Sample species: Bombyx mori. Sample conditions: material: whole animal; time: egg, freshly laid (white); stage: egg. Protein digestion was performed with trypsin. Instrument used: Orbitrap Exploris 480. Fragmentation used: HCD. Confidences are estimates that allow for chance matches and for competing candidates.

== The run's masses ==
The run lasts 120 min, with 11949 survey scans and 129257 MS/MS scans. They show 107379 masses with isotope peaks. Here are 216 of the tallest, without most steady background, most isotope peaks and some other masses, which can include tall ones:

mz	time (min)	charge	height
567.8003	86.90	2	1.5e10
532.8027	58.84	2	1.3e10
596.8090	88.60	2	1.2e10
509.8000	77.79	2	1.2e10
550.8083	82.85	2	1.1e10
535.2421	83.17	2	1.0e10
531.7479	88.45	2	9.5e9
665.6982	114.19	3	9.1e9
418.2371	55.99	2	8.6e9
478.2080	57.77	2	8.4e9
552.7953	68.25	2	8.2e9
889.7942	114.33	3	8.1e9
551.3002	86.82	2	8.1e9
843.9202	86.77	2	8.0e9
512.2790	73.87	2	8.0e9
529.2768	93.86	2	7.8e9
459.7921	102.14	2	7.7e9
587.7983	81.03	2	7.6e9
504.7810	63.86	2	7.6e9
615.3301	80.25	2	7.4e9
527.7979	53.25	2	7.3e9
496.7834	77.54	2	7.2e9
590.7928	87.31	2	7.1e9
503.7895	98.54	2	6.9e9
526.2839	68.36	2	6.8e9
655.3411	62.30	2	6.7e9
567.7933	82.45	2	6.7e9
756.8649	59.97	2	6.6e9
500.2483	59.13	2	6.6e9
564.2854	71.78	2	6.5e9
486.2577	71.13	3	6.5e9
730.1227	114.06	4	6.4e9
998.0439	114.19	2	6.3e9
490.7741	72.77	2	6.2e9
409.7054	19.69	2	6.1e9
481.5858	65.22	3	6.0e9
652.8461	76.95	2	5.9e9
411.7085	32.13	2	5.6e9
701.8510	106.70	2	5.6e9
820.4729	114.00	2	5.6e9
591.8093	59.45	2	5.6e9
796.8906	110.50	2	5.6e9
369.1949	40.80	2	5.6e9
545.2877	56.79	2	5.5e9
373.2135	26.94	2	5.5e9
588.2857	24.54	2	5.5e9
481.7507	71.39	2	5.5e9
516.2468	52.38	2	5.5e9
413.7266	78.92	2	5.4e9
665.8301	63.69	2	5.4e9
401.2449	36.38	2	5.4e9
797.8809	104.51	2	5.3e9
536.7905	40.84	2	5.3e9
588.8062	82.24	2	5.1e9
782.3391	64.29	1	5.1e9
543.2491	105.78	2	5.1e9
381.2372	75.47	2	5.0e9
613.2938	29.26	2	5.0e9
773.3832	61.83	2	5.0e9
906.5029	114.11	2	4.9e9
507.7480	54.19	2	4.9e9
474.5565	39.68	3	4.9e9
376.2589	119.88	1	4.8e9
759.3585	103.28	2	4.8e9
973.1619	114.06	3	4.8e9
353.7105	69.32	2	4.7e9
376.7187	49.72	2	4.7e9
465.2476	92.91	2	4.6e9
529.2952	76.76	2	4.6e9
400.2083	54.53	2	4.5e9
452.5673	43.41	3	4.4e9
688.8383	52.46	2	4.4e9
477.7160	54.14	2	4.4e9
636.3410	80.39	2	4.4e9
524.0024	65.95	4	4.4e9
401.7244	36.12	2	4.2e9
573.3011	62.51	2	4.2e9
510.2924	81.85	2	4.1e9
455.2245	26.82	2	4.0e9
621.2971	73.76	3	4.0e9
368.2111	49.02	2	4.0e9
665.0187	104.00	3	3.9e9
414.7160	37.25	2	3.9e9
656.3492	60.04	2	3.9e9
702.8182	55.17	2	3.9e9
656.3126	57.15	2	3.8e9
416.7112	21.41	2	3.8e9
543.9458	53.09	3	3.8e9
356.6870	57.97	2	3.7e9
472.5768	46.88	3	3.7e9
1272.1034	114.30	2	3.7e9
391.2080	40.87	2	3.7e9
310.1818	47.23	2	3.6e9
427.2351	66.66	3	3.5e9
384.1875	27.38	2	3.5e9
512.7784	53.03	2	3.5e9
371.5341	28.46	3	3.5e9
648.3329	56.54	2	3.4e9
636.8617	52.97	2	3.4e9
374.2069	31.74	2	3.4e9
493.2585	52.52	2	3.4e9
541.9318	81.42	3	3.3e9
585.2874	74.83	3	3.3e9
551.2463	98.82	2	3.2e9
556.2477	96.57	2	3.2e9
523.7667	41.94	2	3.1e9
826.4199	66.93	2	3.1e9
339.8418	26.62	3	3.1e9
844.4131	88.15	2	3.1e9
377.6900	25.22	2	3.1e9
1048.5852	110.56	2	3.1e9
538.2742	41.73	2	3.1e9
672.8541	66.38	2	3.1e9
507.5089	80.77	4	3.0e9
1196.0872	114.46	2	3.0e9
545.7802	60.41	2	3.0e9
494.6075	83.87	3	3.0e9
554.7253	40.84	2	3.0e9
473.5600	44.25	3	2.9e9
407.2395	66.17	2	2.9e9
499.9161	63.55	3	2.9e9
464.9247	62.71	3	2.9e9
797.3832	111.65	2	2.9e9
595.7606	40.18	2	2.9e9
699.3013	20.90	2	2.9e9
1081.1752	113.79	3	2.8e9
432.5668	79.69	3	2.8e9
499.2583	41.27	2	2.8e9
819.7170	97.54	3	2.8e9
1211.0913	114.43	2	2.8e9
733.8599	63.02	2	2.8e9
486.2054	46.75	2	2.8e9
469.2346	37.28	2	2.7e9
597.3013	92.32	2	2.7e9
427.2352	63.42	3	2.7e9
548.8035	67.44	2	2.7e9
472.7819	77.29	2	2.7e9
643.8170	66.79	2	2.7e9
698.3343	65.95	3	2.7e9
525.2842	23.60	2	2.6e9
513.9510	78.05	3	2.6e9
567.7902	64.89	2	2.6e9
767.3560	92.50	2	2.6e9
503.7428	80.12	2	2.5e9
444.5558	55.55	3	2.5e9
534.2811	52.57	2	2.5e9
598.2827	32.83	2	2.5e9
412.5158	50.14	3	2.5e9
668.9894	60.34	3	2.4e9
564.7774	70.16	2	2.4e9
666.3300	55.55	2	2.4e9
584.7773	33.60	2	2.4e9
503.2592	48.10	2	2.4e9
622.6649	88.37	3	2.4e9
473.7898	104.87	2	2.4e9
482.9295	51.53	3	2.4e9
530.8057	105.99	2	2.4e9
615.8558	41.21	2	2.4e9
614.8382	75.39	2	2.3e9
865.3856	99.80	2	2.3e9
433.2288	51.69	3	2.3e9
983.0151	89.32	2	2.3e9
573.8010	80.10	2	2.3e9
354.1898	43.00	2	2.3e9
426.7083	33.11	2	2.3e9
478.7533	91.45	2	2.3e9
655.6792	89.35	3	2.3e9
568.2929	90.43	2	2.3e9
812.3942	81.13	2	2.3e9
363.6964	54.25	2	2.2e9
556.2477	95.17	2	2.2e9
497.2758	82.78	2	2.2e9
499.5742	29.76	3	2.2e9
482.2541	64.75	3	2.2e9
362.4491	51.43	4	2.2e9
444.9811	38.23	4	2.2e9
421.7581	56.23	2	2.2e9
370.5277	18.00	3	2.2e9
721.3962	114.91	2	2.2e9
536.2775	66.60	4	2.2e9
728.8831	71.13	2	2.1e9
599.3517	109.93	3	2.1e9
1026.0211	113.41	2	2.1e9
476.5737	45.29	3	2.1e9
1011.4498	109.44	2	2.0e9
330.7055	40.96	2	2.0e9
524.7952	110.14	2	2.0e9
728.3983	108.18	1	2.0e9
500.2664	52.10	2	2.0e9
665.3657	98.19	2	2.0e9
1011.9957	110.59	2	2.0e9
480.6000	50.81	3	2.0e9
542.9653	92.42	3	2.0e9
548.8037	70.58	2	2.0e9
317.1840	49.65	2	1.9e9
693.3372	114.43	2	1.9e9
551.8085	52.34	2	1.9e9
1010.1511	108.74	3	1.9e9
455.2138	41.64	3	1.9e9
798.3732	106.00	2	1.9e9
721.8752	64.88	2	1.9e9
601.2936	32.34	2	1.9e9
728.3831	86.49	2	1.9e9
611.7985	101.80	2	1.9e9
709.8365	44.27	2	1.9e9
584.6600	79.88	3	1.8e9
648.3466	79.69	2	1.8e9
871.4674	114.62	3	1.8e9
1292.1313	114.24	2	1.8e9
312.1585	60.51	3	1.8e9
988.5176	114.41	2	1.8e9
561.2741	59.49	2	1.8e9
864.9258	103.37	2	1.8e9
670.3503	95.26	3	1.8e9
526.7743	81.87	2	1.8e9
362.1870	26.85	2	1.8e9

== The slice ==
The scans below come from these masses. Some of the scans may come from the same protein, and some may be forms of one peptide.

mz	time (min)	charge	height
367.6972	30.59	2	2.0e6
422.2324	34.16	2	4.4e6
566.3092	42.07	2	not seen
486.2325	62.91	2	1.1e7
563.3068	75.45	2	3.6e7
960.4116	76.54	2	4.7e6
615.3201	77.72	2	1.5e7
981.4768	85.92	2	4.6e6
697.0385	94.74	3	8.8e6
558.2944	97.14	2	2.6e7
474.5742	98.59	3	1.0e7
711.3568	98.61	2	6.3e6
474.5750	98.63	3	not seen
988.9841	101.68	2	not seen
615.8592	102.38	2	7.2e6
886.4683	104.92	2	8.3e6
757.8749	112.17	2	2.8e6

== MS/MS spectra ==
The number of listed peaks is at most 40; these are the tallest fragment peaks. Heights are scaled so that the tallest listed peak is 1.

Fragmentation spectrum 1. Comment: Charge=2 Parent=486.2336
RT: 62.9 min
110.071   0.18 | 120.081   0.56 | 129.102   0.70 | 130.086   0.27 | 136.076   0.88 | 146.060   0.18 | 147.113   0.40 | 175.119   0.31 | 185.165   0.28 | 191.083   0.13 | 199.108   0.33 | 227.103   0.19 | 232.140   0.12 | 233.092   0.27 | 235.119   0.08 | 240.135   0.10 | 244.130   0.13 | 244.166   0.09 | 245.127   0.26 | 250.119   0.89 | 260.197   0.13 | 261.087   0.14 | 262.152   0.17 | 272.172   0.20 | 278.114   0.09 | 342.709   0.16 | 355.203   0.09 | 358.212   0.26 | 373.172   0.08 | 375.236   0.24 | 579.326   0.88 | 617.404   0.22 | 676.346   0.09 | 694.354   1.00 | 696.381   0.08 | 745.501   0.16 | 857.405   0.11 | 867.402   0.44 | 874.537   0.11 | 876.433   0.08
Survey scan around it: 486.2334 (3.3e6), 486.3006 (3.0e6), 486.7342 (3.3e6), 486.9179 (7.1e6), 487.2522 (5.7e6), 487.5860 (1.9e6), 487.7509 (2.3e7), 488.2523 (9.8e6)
Sequences that fit:
#1 NYDGFLSR [99%]
Protein: acid phosphatase (101745576, A0A8R2AJB4)
Matched peaks: imm F at 120.081, imm Y at 136.076, y1 at 175.119, y2-17 at 245.127, a2 at 250.119, b2-17 at 261.087, y2 at 262.152, b2 at 278.114, y3-17 at 358.212, y3 at 375.236, y5 at 579.326, y6-18 at 676.346, y6 at 694.354

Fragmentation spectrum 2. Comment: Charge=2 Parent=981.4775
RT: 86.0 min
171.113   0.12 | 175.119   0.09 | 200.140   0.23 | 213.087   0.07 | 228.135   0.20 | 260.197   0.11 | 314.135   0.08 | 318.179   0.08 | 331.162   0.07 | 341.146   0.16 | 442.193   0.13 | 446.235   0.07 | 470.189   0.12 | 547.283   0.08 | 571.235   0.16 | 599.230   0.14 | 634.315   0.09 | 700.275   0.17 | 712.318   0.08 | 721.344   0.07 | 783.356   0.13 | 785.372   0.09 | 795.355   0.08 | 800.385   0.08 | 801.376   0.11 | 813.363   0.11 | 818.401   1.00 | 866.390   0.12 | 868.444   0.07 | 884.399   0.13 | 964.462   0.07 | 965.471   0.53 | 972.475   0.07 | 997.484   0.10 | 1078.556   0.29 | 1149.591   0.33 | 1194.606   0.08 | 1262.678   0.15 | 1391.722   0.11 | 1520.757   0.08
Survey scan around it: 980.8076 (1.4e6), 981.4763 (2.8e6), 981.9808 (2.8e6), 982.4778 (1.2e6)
Sequences that fit:
#1 TPDQEELALFPSSTQGNK [99%]
Protein: acid phosphatase (101745576, A0A8R2AJB4)
Matched peaks: a2 at 171.113, internal PD at 213.087, b3 at 314.135, y3 at 318.179, internal PDQ at 341.146, b4 at 442.193, y4 at 446.235, internal PDQE at 470.189, y5 at 547.283, b5 at 571.235, internal PDQEE at 599.230, y6 at 634.315, b6 at 700.275, internal PDQEEL at 712.318, y7 at 721.344, a7 at 785.372, b7-18 at 795.355, y8-18 at 800.385, y8-17 at 801.376, b7 at 813.363, y8 at 818.401, b8-18 at 866.390, b8 at 884.399, y9 at 965.471, prec-18^2 at 972.475, b9 at 997.484, y10 at 1078.556, y11 at 1149.591, y12 at 1262.678, y13 at 1391.722, y14 at 1520.757

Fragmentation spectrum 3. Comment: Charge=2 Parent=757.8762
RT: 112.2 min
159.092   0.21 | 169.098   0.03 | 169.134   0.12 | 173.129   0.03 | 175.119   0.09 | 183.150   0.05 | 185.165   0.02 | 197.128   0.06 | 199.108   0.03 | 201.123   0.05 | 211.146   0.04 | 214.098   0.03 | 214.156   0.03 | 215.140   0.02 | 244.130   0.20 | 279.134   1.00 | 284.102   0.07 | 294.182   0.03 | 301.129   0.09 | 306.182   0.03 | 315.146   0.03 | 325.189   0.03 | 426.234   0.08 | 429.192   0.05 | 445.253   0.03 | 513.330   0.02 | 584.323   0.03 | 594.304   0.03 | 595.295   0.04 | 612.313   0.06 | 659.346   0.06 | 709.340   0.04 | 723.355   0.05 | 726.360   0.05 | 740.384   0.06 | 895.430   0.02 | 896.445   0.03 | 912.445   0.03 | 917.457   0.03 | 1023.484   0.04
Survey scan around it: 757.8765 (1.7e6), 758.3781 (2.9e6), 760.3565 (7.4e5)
Sequences that fit:
#1 WNPTLNWQPVPY [85%]
#2 none of these [15%]
Protein: acid phosphatase (101745576, A0A8R2AJB4)
Matched peaks: imm W at 159.092, internal PV-28 at 169.134, internal PV at 197.128, internal PT at 199.108, internal TL at 215.140, y2 at 279.134, b2-17 at 284.102, internal PVP at 294.182, b2 at 301.129, internal WQ at 315.146, internal QPV at 325.189, internal NPTL at 426.234, internal NWQ at 429.192, a5 at 584.323, b5-18 at 594.304, b5-17 at 595.295, b5 at 612.313, b6-17 at 709.340, b6 at 726.360, b7 at 912.445, b8-17 at 1023.484

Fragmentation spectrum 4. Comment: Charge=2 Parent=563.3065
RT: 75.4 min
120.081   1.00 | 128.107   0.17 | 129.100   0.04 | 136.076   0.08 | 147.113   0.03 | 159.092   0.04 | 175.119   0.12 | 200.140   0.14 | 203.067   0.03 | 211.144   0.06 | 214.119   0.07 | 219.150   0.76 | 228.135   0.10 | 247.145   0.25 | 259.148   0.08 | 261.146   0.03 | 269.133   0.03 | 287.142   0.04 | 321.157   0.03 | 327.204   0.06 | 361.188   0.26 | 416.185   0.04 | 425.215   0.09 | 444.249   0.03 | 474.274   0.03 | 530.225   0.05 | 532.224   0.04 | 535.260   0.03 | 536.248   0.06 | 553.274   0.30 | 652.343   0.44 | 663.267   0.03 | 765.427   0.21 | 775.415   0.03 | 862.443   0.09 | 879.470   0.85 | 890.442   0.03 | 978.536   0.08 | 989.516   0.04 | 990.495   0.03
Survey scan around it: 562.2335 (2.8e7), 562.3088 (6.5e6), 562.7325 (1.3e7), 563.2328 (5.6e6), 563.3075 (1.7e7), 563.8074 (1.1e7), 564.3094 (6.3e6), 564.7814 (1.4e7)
Sequences that fit:
#1 FVNLVQSYR [99%]
Protein: acid phosphatase (101745576, A0A8R2AJB4)
Matched peaks: imm F at 120.081, imm Y at 136.076, y1 at 175.119, internal NL-28 at 200.140, internal VN at 214.119, a2 at 219.150, internal NL at 228.135, b2 at 247.145, y2-17 at 321.157, internal VNL at 327.204, b3 at 361.188, y3 at 425.215, b4 at 474.274, y4-18 at 535.260, y4-17 at 536.248, y4 at 553.274, y5 at 652.343, y6 at 765.427, y7-17 at 862.443, y7 at 879.470, y8 at 978.536

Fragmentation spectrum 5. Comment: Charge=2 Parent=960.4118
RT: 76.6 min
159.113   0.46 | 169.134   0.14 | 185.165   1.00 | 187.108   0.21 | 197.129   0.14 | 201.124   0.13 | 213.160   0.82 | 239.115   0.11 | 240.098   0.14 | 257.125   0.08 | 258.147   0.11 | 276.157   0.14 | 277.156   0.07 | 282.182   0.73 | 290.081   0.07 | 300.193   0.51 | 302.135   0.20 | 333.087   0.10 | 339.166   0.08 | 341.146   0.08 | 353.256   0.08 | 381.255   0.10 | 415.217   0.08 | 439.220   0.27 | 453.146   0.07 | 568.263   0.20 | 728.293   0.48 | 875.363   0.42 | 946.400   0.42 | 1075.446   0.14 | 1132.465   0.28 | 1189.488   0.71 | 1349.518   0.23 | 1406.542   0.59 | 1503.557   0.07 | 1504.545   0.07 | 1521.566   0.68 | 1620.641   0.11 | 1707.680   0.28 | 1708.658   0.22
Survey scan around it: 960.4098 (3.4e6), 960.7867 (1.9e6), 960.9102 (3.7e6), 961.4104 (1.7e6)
Sequences that fit:
#1 VLSVDGC[Carbamidomethyl]GGEAFC[Carbamidomethyl]EYEK [99%]
Protein: acid phosphatase (101745576, A0A8R2AJB4)
Matched peaks: internal SV-28 at 159.113, a2 at 185.165, internal SV at 187.108, internal LS at 201.124, b2 at 213.160, y2-18 at 258.147, y2 at 276.157, b3-18 at 282.182, internal C[Carbamidomethyl]E at 290.081, b3 at 300.193, internal SVD at 302.135, internal DGC[Carbamidomethyl] at 333.087, b4-18 at 381.255, internal LSVD at 415.217, y3 at 439.220, internal C[Carbamidomethyl]EY at 453.146, y4 at 568.263, y5 at 728.293, y6 at 875.363, y7 at 946.400, y8 at 1075.446, y9 at 1132.465, y10 at 1189.488, y11 at 1349.518, y12 at 1406.542, y13-18 at 1503.557, y13-17 at 1504.545, y13 at 1521.566, y14 at 1620.641, y15 at 1707.680

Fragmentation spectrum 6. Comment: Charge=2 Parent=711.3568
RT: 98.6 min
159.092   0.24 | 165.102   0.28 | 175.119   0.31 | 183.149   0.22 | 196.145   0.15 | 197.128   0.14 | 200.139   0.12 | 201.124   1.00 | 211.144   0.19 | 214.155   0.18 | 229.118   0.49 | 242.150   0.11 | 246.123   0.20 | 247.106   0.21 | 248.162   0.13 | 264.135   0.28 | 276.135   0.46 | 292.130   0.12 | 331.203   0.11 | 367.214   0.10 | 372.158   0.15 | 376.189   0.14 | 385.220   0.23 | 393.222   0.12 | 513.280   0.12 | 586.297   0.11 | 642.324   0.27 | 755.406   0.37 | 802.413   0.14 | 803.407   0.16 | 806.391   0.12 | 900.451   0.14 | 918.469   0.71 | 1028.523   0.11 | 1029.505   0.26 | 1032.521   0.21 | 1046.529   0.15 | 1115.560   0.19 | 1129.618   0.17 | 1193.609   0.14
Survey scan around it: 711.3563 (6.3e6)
Sequences that fit:
#1 DLFQYLEQHTK [99%]
Protein: acid phosphatase (101745576, A0A8R2AJB4)
Matched peaks: a2 at 201.124, b2 at 229.118, y2 at 248.162, internal QY-28 at 264.135, internal FQ at 276.135, internal QY at 292.130, y3-18 at 367.214, b3 at 376.189, y3 at 385.220, y4 at 513.280, y5 at 642.324, y6 at 755.406, y7-18 at 900.451, y7 at 918.469, y8-18 at 1028.523, y8-17 at 1029.505, y8 at 1046.529, y9 at 1193.609

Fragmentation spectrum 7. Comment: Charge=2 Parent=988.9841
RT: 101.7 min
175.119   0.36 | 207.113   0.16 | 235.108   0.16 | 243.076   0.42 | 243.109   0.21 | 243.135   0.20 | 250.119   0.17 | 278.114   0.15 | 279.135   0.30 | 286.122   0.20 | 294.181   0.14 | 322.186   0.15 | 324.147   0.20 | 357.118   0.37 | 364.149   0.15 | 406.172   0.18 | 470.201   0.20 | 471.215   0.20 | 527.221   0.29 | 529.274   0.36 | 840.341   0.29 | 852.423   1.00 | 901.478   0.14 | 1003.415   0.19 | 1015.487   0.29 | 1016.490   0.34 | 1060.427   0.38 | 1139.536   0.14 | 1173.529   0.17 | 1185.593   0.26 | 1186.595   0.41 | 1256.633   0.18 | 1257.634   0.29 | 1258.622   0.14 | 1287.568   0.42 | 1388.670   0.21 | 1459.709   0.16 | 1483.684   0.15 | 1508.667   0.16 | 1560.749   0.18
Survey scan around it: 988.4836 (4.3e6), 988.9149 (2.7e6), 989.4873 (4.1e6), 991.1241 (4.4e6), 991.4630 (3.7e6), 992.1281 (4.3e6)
Sequences that fit:
#1 MTALTAMAGLYPPEPEQR picked at isotope +1 [90%]
Protein: acid phosphatase (101745576, A0A8R2AJB4)
Matched peaks: y1 at 175.119, b3-18 at 286.122, y4 at 529.274, y7 at 852.423, y8 at 1015.487, y8+i at 1016.490, y10 at 1185.593, y10+i at 1186.595, y11 at 1256.633, y11+i at 1257.634

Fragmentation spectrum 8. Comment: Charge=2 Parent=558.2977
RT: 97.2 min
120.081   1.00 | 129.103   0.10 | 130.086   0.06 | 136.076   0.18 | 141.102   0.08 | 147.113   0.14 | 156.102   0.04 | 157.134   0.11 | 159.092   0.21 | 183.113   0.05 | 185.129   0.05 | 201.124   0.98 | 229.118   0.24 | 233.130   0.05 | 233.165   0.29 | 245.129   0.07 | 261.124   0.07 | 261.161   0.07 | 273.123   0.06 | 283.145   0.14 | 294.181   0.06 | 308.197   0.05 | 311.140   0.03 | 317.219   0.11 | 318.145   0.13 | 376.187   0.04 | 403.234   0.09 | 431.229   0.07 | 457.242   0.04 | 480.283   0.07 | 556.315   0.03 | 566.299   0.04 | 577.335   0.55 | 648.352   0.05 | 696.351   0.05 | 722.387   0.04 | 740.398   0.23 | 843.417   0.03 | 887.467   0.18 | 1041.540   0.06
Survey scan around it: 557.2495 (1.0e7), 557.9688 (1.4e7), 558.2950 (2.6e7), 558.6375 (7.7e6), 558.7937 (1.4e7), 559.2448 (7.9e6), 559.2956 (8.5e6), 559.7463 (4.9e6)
Sequences that fit:
#1 DLFYPYGLK [90%]
Protein: acid phosphatase (101745576, A0A8R2AJB4)
Matched peaks: imm F at 120.081, y1-18 at 129.103, y1-17 at 130.086, imm Y at 136.076, y1 at 147.113, a2 at 201.124, b2 at 229.118, internal YP-28 at 233.130, internal LF-28 at 233.165, internal YP at 261.124, internal LF at 261.161, internal FY-28 at 283.145, internal FY at 311.140, y3 at 317.219, internal PYG at 318.145, b3 at 376.187, internal PYGL at 431.229, y4 at 480.283, y5 at 577.335, y6 at 740.398, y7 at 887.467

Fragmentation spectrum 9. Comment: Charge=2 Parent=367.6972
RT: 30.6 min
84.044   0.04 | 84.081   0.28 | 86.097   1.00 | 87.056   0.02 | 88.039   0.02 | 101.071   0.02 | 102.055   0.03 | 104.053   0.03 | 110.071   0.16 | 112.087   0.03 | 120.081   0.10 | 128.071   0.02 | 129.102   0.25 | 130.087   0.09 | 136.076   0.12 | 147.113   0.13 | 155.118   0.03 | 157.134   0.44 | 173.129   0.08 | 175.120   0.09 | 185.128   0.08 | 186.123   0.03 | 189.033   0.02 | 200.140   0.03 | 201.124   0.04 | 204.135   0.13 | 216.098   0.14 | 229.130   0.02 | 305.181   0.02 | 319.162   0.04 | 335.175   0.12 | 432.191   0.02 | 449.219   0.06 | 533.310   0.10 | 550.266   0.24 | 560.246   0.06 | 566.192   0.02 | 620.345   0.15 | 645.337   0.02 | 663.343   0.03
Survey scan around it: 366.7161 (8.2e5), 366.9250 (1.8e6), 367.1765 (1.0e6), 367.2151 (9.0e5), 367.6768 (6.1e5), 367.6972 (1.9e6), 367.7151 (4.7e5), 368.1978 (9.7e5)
Sequences that fit:
#1 ALTNMGK [99%]
Protein: acid phosphatase (101745576, A0A8R2AJB4)
Matched peaks: imm K-17 at 84.081, imm L/I at 86.097, imm N at 87.056, imm M at 104.053, y1-18 at 129.102, y1-17 at 130.087, y1 at 147.113, a2 at 157.134, b2 at 185.128, y2-18 at 186.123, y2 at 204.135, internal TN at 216.098, y3 at 335.175, y4-17 at 432.191, y4 at 449.219, y5 at 550.266, y6-18 at 645.337

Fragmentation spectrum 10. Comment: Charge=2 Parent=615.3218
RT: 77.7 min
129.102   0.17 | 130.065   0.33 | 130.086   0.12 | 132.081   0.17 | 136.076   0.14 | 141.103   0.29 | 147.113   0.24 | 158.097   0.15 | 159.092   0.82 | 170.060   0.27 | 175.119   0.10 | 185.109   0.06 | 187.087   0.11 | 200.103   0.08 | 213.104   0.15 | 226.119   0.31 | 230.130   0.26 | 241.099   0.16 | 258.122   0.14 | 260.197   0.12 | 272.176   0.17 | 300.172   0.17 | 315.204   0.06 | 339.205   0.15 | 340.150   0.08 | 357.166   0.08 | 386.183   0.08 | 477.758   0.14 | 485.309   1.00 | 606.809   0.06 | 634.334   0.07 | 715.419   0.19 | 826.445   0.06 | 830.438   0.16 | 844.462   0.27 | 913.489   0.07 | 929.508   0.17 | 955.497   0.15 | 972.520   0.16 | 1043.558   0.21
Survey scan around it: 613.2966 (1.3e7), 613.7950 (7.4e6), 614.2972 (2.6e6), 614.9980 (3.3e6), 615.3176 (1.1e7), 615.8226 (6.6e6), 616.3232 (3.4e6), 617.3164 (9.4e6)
Sequences that fit:
#1 WAQEVMPQIK [99%]
Protein: acid phosphatase (101745576, A0A8R2AJB4)
Matched peaks: y1-18 at 129.102, y1-17 at 130.086, y1 at 147.113, imm W at 159.092, internal AQ at 200.103, internal PQ at 226.119, a2 at 230.130, b2 at 258.122, y2 at 260.197, internal PQI at 339.205, b3 at 386.183, y8-18^2 at 477.758, y4 at 485.309, prec-17^2 at 606.809, y6 at 715.419, y7-18 at 826.445, y7 at 844.462, y8-17 at 955.497, y8 at 972.520, y9 at 1043.558

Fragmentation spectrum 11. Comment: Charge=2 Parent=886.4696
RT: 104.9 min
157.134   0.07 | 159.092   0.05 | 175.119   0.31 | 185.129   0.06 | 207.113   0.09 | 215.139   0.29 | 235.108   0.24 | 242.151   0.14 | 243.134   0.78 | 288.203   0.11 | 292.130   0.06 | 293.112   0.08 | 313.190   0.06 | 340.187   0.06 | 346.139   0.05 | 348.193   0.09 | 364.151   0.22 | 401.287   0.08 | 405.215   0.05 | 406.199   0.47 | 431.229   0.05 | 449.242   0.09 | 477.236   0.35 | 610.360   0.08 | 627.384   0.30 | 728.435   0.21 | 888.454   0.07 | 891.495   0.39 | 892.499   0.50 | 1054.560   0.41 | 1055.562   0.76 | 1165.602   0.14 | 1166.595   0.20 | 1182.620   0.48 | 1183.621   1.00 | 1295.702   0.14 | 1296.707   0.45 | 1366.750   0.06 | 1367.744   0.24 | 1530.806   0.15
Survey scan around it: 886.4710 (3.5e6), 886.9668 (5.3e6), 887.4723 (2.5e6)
Sequences that fit:
#1 IEYAIQYYTPELIR [99%]
Protein: acid phosphatase (101745576, A0A8R2AJB4)
Matched peaks: internal AI-28 at 157.134, y1 at 175.119, internal AI at 185.129, internal YA-28 at 207.113, a2 at 215.139, internal YA at 235.108, internal IQ at 242.151, b2 at 243.134, y2 at 288.203, internal QY at 292.130, internal EY at 293.112, internal AIQ at 313.190, internal PEL at 340.187, internal EYA-18 at 346.139, internal YAI at 348.193, internal EYA at 364.151, y3 at 401.287, internal IQY at 405.215, b3 at 406.199, a4 at 449.242, b4 at 477.236, y5-17 at 610.360, y5 at 627.384, y6 at 728.435, y7 at 891.495, y8 at 1054.560, y9-17 at 1165.602, y9-17+i at 1166.595, y9 at 1182.620, y10 at 1295.702, y11 at 1366.750

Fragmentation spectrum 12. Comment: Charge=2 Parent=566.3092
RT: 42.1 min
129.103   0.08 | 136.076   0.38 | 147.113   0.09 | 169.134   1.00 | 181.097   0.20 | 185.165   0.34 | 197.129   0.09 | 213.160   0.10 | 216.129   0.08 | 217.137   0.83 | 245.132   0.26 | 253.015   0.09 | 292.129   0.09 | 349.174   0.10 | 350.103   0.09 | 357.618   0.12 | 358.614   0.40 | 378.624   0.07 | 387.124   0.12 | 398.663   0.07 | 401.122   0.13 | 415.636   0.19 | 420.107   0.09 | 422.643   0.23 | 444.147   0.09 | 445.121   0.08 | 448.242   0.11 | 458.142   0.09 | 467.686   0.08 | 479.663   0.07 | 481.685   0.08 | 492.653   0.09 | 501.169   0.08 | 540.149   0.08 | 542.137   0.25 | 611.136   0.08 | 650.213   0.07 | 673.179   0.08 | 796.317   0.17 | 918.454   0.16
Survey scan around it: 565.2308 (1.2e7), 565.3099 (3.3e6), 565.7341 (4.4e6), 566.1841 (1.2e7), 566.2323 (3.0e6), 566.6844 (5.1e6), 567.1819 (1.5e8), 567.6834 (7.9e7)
Sequences that fit:
#1 LVEQNVVSDK picked at isotope +1 [70%]
#2 none of these [30%]
Protein: acid phosphatase (101745576, A0A8R2AJB4), if the peptide is right
Matched peaks: y1-18 at 129.103, y1 at 147.113, a2 at 185.165, b2 at 213.160, y3 at 349.174, y4 at 448.242, y8 at 918.454

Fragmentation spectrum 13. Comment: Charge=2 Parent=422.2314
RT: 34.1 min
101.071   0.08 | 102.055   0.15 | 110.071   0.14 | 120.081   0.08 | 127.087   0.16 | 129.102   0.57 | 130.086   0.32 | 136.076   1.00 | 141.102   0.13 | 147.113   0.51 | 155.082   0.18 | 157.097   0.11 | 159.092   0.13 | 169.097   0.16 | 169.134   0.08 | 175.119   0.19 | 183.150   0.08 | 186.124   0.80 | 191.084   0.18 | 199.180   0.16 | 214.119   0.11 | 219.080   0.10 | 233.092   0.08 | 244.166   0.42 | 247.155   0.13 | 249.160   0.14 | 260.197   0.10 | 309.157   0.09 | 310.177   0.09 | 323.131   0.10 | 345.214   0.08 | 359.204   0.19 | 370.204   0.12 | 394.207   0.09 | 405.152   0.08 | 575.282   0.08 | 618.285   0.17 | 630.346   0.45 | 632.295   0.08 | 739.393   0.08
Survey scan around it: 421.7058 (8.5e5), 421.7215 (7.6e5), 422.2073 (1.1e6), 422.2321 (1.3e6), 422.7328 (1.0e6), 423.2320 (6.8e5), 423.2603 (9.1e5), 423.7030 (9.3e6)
Sequences that fit:
#1 NVGVETPK [99%]
Protein: acid phosphatase (101745576, A0A8R2AJB4)
Matched peaks: imm E at 102.055, y1-18 at 129.102, y1-17 at 130.086, y1 at 147.113, a2 at 186.124, b2 at 214.119, y2 at 244.166, y3 at 345.214, y6 at 630.346

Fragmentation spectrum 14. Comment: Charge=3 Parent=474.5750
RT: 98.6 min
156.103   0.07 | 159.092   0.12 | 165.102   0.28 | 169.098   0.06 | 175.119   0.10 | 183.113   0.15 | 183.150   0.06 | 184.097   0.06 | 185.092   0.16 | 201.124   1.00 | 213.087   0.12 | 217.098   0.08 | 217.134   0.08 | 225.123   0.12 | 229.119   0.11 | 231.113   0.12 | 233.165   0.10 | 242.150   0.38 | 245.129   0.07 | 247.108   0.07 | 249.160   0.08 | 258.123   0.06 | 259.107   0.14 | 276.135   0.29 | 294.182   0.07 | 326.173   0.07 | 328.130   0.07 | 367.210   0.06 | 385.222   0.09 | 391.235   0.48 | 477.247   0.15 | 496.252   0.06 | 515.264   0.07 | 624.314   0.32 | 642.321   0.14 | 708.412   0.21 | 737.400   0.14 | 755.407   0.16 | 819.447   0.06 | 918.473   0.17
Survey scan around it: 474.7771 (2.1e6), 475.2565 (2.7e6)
The same neutral mass as scan 6, in a different charge state and at about the same time. Recurring here: scan 6's b2, y3, y5, y6 and y7.
Sequences that fit:
#1 DLFQYLEQHTK [99%]
Protein: acid phosphatase (101745576, A0A8R2AJB4)
Matched peaks: a2 at 201.124, b2 at 229.119, y3-18 at 367.210, y3 at 385.222, y4-17 at 496.252, y5-18 at 624.314, y5 at 642.321, y6-18 at 737.400, y6 at 755.407, y7 at 918.473

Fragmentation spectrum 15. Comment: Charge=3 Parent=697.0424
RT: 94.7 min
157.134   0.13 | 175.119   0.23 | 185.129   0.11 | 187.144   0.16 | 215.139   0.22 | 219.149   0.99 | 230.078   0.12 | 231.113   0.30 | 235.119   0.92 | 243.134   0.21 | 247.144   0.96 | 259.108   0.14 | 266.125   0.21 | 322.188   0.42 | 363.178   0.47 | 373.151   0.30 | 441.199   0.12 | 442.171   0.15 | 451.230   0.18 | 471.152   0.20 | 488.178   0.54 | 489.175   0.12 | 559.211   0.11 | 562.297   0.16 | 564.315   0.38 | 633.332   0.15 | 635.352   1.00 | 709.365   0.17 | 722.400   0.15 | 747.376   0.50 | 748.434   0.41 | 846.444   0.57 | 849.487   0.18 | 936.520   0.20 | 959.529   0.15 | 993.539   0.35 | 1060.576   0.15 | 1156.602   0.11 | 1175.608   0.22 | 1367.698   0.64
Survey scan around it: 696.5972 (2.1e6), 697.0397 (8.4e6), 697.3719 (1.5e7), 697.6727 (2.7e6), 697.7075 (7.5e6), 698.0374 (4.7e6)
Sequences that fit:
#1 VFIPHQPNYGSTIAIEFR [90%]
Protein: acid phosphatase (101745576, A0A8R2AJB4)
Matched peaks: internal IA-28 at 157.134, y1 at 175.119, internal IA at 185.129, internal TI-28 at 187.144, internal TI at 215.139, a2 at 219.149, internal PH at 235.119, internal IE at 243.134, b2 at 247.144, internal HQ at 266.125, y2 at 322.188, internal PHQ at 363.178, y3 at 451.230, y4 at 564.315, y5 at 635.352, b6 at 722.400, y6 at 748.434, y7 at 849.487, y8 at 936.520, y9 at 993.539, y10 at 1156.602, y12 at 1367.698

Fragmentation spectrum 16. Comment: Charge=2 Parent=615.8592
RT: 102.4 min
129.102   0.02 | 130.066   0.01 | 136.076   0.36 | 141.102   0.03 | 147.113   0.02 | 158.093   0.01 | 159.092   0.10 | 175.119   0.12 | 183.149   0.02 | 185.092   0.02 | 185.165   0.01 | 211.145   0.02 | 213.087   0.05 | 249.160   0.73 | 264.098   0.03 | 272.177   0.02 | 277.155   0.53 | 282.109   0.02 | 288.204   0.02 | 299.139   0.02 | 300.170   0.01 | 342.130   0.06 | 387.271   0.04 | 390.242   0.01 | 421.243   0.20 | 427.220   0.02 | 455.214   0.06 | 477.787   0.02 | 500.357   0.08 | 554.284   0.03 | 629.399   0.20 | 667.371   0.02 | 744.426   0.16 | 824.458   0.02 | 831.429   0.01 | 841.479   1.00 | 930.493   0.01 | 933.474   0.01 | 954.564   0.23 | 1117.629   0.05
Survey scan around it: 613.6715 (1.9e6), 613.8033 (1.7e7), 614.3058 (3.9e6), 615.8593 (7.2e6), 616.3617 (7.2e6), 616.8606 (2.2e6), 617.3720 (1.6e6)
Sequences that fit:
#1 LYLPDEIVIR [99%]
Protein: acid phosphatase (101745576, A0A8R2AJB4)
Matched peaks: imm Y at 136.076, y1-17 at 158.093, y1 at 175.119, internal LP-28 at 183.149, internal PD-28 at 185.092, internal LP at 211.145, internal PD at 213.087, a2 at 249.160, b2 at 277.155, y2 at 288.204, internal PDE at 342.130, y3 at 387.271, b3 at 390.242, y7^2 at 421.243, internal LPDE at 455.214, y8^2 at 477.787, y4 at 500.357, internal PDEIV at 554.284, y5 at 629.399, internal PDEIVI at 667.371, y6 at 744.426, y7-17 at 824.458, y7 at 841.479, y8 at 954.564, y9 at 1117.629

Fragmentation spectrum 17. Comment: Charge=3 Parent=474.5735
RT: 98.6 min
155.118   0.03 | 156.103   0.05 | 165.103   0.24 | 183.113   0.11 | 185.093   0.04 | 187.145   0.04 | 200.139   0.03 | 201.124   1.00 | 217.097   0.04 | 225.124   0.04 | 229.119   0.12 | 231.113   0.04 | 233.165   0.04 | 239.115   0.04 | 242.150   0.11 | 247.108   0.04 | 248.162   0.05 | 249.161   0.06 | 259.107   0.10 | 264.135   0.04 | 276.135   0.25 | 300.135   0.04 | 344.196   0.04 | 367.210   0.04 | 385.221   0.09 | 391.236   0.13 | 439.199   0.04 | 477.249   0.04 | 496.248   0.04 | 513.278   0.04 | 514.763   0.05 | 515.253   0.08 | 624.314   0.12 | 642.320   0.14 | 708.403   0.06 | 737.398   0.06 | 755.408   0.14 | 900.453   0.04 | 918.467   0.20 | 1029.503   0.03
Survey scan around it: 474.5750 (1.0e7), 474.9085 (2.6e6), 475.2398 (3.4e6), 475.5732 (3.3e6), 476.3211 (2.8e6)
The same neutral mass as scan 6, at another charge and at about the same time. Recurring here: scan 6's b2, y2, y3, y4, y5, y6 and y7.
Sequences that fit:
#1 DLFQYLEQHTK [99%]
Protein: acid phosphatase (101745576, A0A8R2AJB4)
Matched peaks: a2 at 201.124, b2 at 229.119, internal HT at 239.115, y2 at 248.162, internal FQ at 276.135, y3-18 at 367.210, y3 at 385.221, internal FQY at 439.199, y4-17 at 496.248, y4 at 513.278, y8-18^2 at 514.763, y8-17^2 at 515.253, y5-18 at 624.314, y5 at 642.320, y6-18 at 737.398, y6 at 755.408, y7-18 at 900.453, y7 at 918.467, y8-17 at 1029.503

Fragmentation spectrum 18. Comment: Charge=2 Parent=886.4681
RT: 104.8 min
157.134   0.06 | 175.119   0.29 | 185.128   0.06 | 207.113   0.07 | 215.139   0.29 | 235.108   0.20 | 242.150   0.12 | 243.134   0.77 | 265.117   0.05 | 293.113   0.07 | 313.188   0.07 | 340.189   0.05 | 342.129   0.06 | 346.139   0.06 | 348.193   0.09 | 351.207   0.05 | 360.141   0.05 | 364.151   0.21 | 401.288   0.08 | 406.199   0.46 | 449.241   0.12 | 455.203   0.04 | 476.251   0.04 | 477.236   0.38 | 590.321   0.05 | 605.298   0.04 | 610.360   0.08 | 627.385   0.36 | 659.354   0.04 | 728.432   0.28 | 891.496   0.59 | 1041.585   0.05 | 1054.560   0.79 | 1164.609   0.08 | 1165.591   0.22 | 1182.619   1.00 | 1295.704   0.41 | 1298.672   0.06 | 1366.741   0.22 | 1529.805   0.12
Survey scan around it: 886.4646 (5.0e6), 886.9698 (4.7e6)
The same precursor as scan 11 and at about the same time. Recurring here: that scan's y3, y5, y6, y7, y8, y9, y10 and y11.
Sequences that fit:
#1 IEYAIQYYTPELIR [99%]
Protein: acid phosphatase (101745576, A0A8R2AJB4)
Matched peaks: internal AI-28 at 157.134, y1 at 175.119, internal AI at 185.128, internal YA-28 at 207.113, a2 at 215.139, internal YA at 235.108, internal IQ at 242.150, b2 at 243.134, internal YT at 265.117, internal EY at 293.113, internal AIQ at 313.188, internal PEL at 340.189, internal EYA-18 at 346.139, internal YAI at 348.193, internal EYA at 364.151, y3 at 401.288, b3 at 406.199, a4 at 449.241, internal YAIQ at 476.251, b4 at 477.236, b5 at 590.321, y5-17 at 610.360, y5 at 627.385, y6 at 728.432, y7 at 891.496, y8 at 1054.560, y9-18 at 1164.609, y9-17 at 1165.591, y9 at 1182.619, y10 at 1295.704, y11 at 1366.741, y12 at 1529.805

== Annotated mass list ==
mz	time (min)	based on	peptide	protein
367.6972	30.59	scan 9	ALTNMGK	acid phosphatase (A0A8R2AJB4)
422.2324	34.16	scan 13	NVGVETPK	acid phosphatase (A0A8R2AJB4)
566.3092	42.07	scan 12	LVEQNVVSDK picked at isotope +1 (uncertain)	acid phosphatase (A0A8R2AJB4), if the peptide is right
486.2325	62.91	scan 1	NYDGFLSR	acid phosphatase (A0A8R2AJB4)
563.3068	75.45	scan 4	FVNLVQSYR	acid phosphatase (A0A8R2AJB4)
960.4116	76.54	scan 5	VLSVDGC[Carbamidomethyl]GGEAFC[Carbamidomethyl]EYEK	acid phosphatase (A0A8R2AJB4)
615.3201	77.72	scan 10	WAQEVMPQIK	acid phosphatase (A0A8R2AJB4)
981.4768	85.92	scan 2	TPDQEELALFPSSTQGNK	acid phosphatase (A0A8R2AJB4)
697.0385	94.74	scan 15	VFIPHQPNYGSTIAIEFR	acid phosphatase (A0A8R2AJB4)
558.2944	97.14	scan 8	DLFYPYGLK	acid phosphatase (A0A8R2AJB4)
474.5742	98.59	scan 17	DLFQYLEQHTK	acid phosphatase (A0A8R2AJB4)
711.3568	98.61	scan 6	DLFQYLEQHTK	acid phosphatase (A0A8R2AJB4)
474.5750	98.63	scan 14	DLFQYLEQHTK	acid phosphatase (A0A8R2AJB4)
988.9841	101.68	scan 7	MTALTAMAGLYPPEPEQR picked at isotope +1	acid phosphatase (A0A8R2AJB4)
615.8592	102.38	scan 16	LYLPDEIVIR	acid phosphatase (A0A8R2AJB4)
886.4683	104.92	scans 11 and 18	IEYAIQYYTPELIR	acid phosphatase (A0A8R2AJB4)
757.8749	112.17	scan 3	WNPTLNWQPVPY	acid phosphatase (A0A8R2AJB4)

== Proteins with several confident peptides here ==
- Scans 1, 2, 3, 4, 5, 6, 7, 8, 9, 10, 11, 13, 14, 15, 16, 17 and 18: 14 peptides of acid phosphatase (101745576, A0A8R2AJB4). These scans cover residues 54-87, 100-117, 126-155, 196-206, 227-244, 249-262, 308-325 and 349-374 of its 388 residues. Scan 12 may belong here too.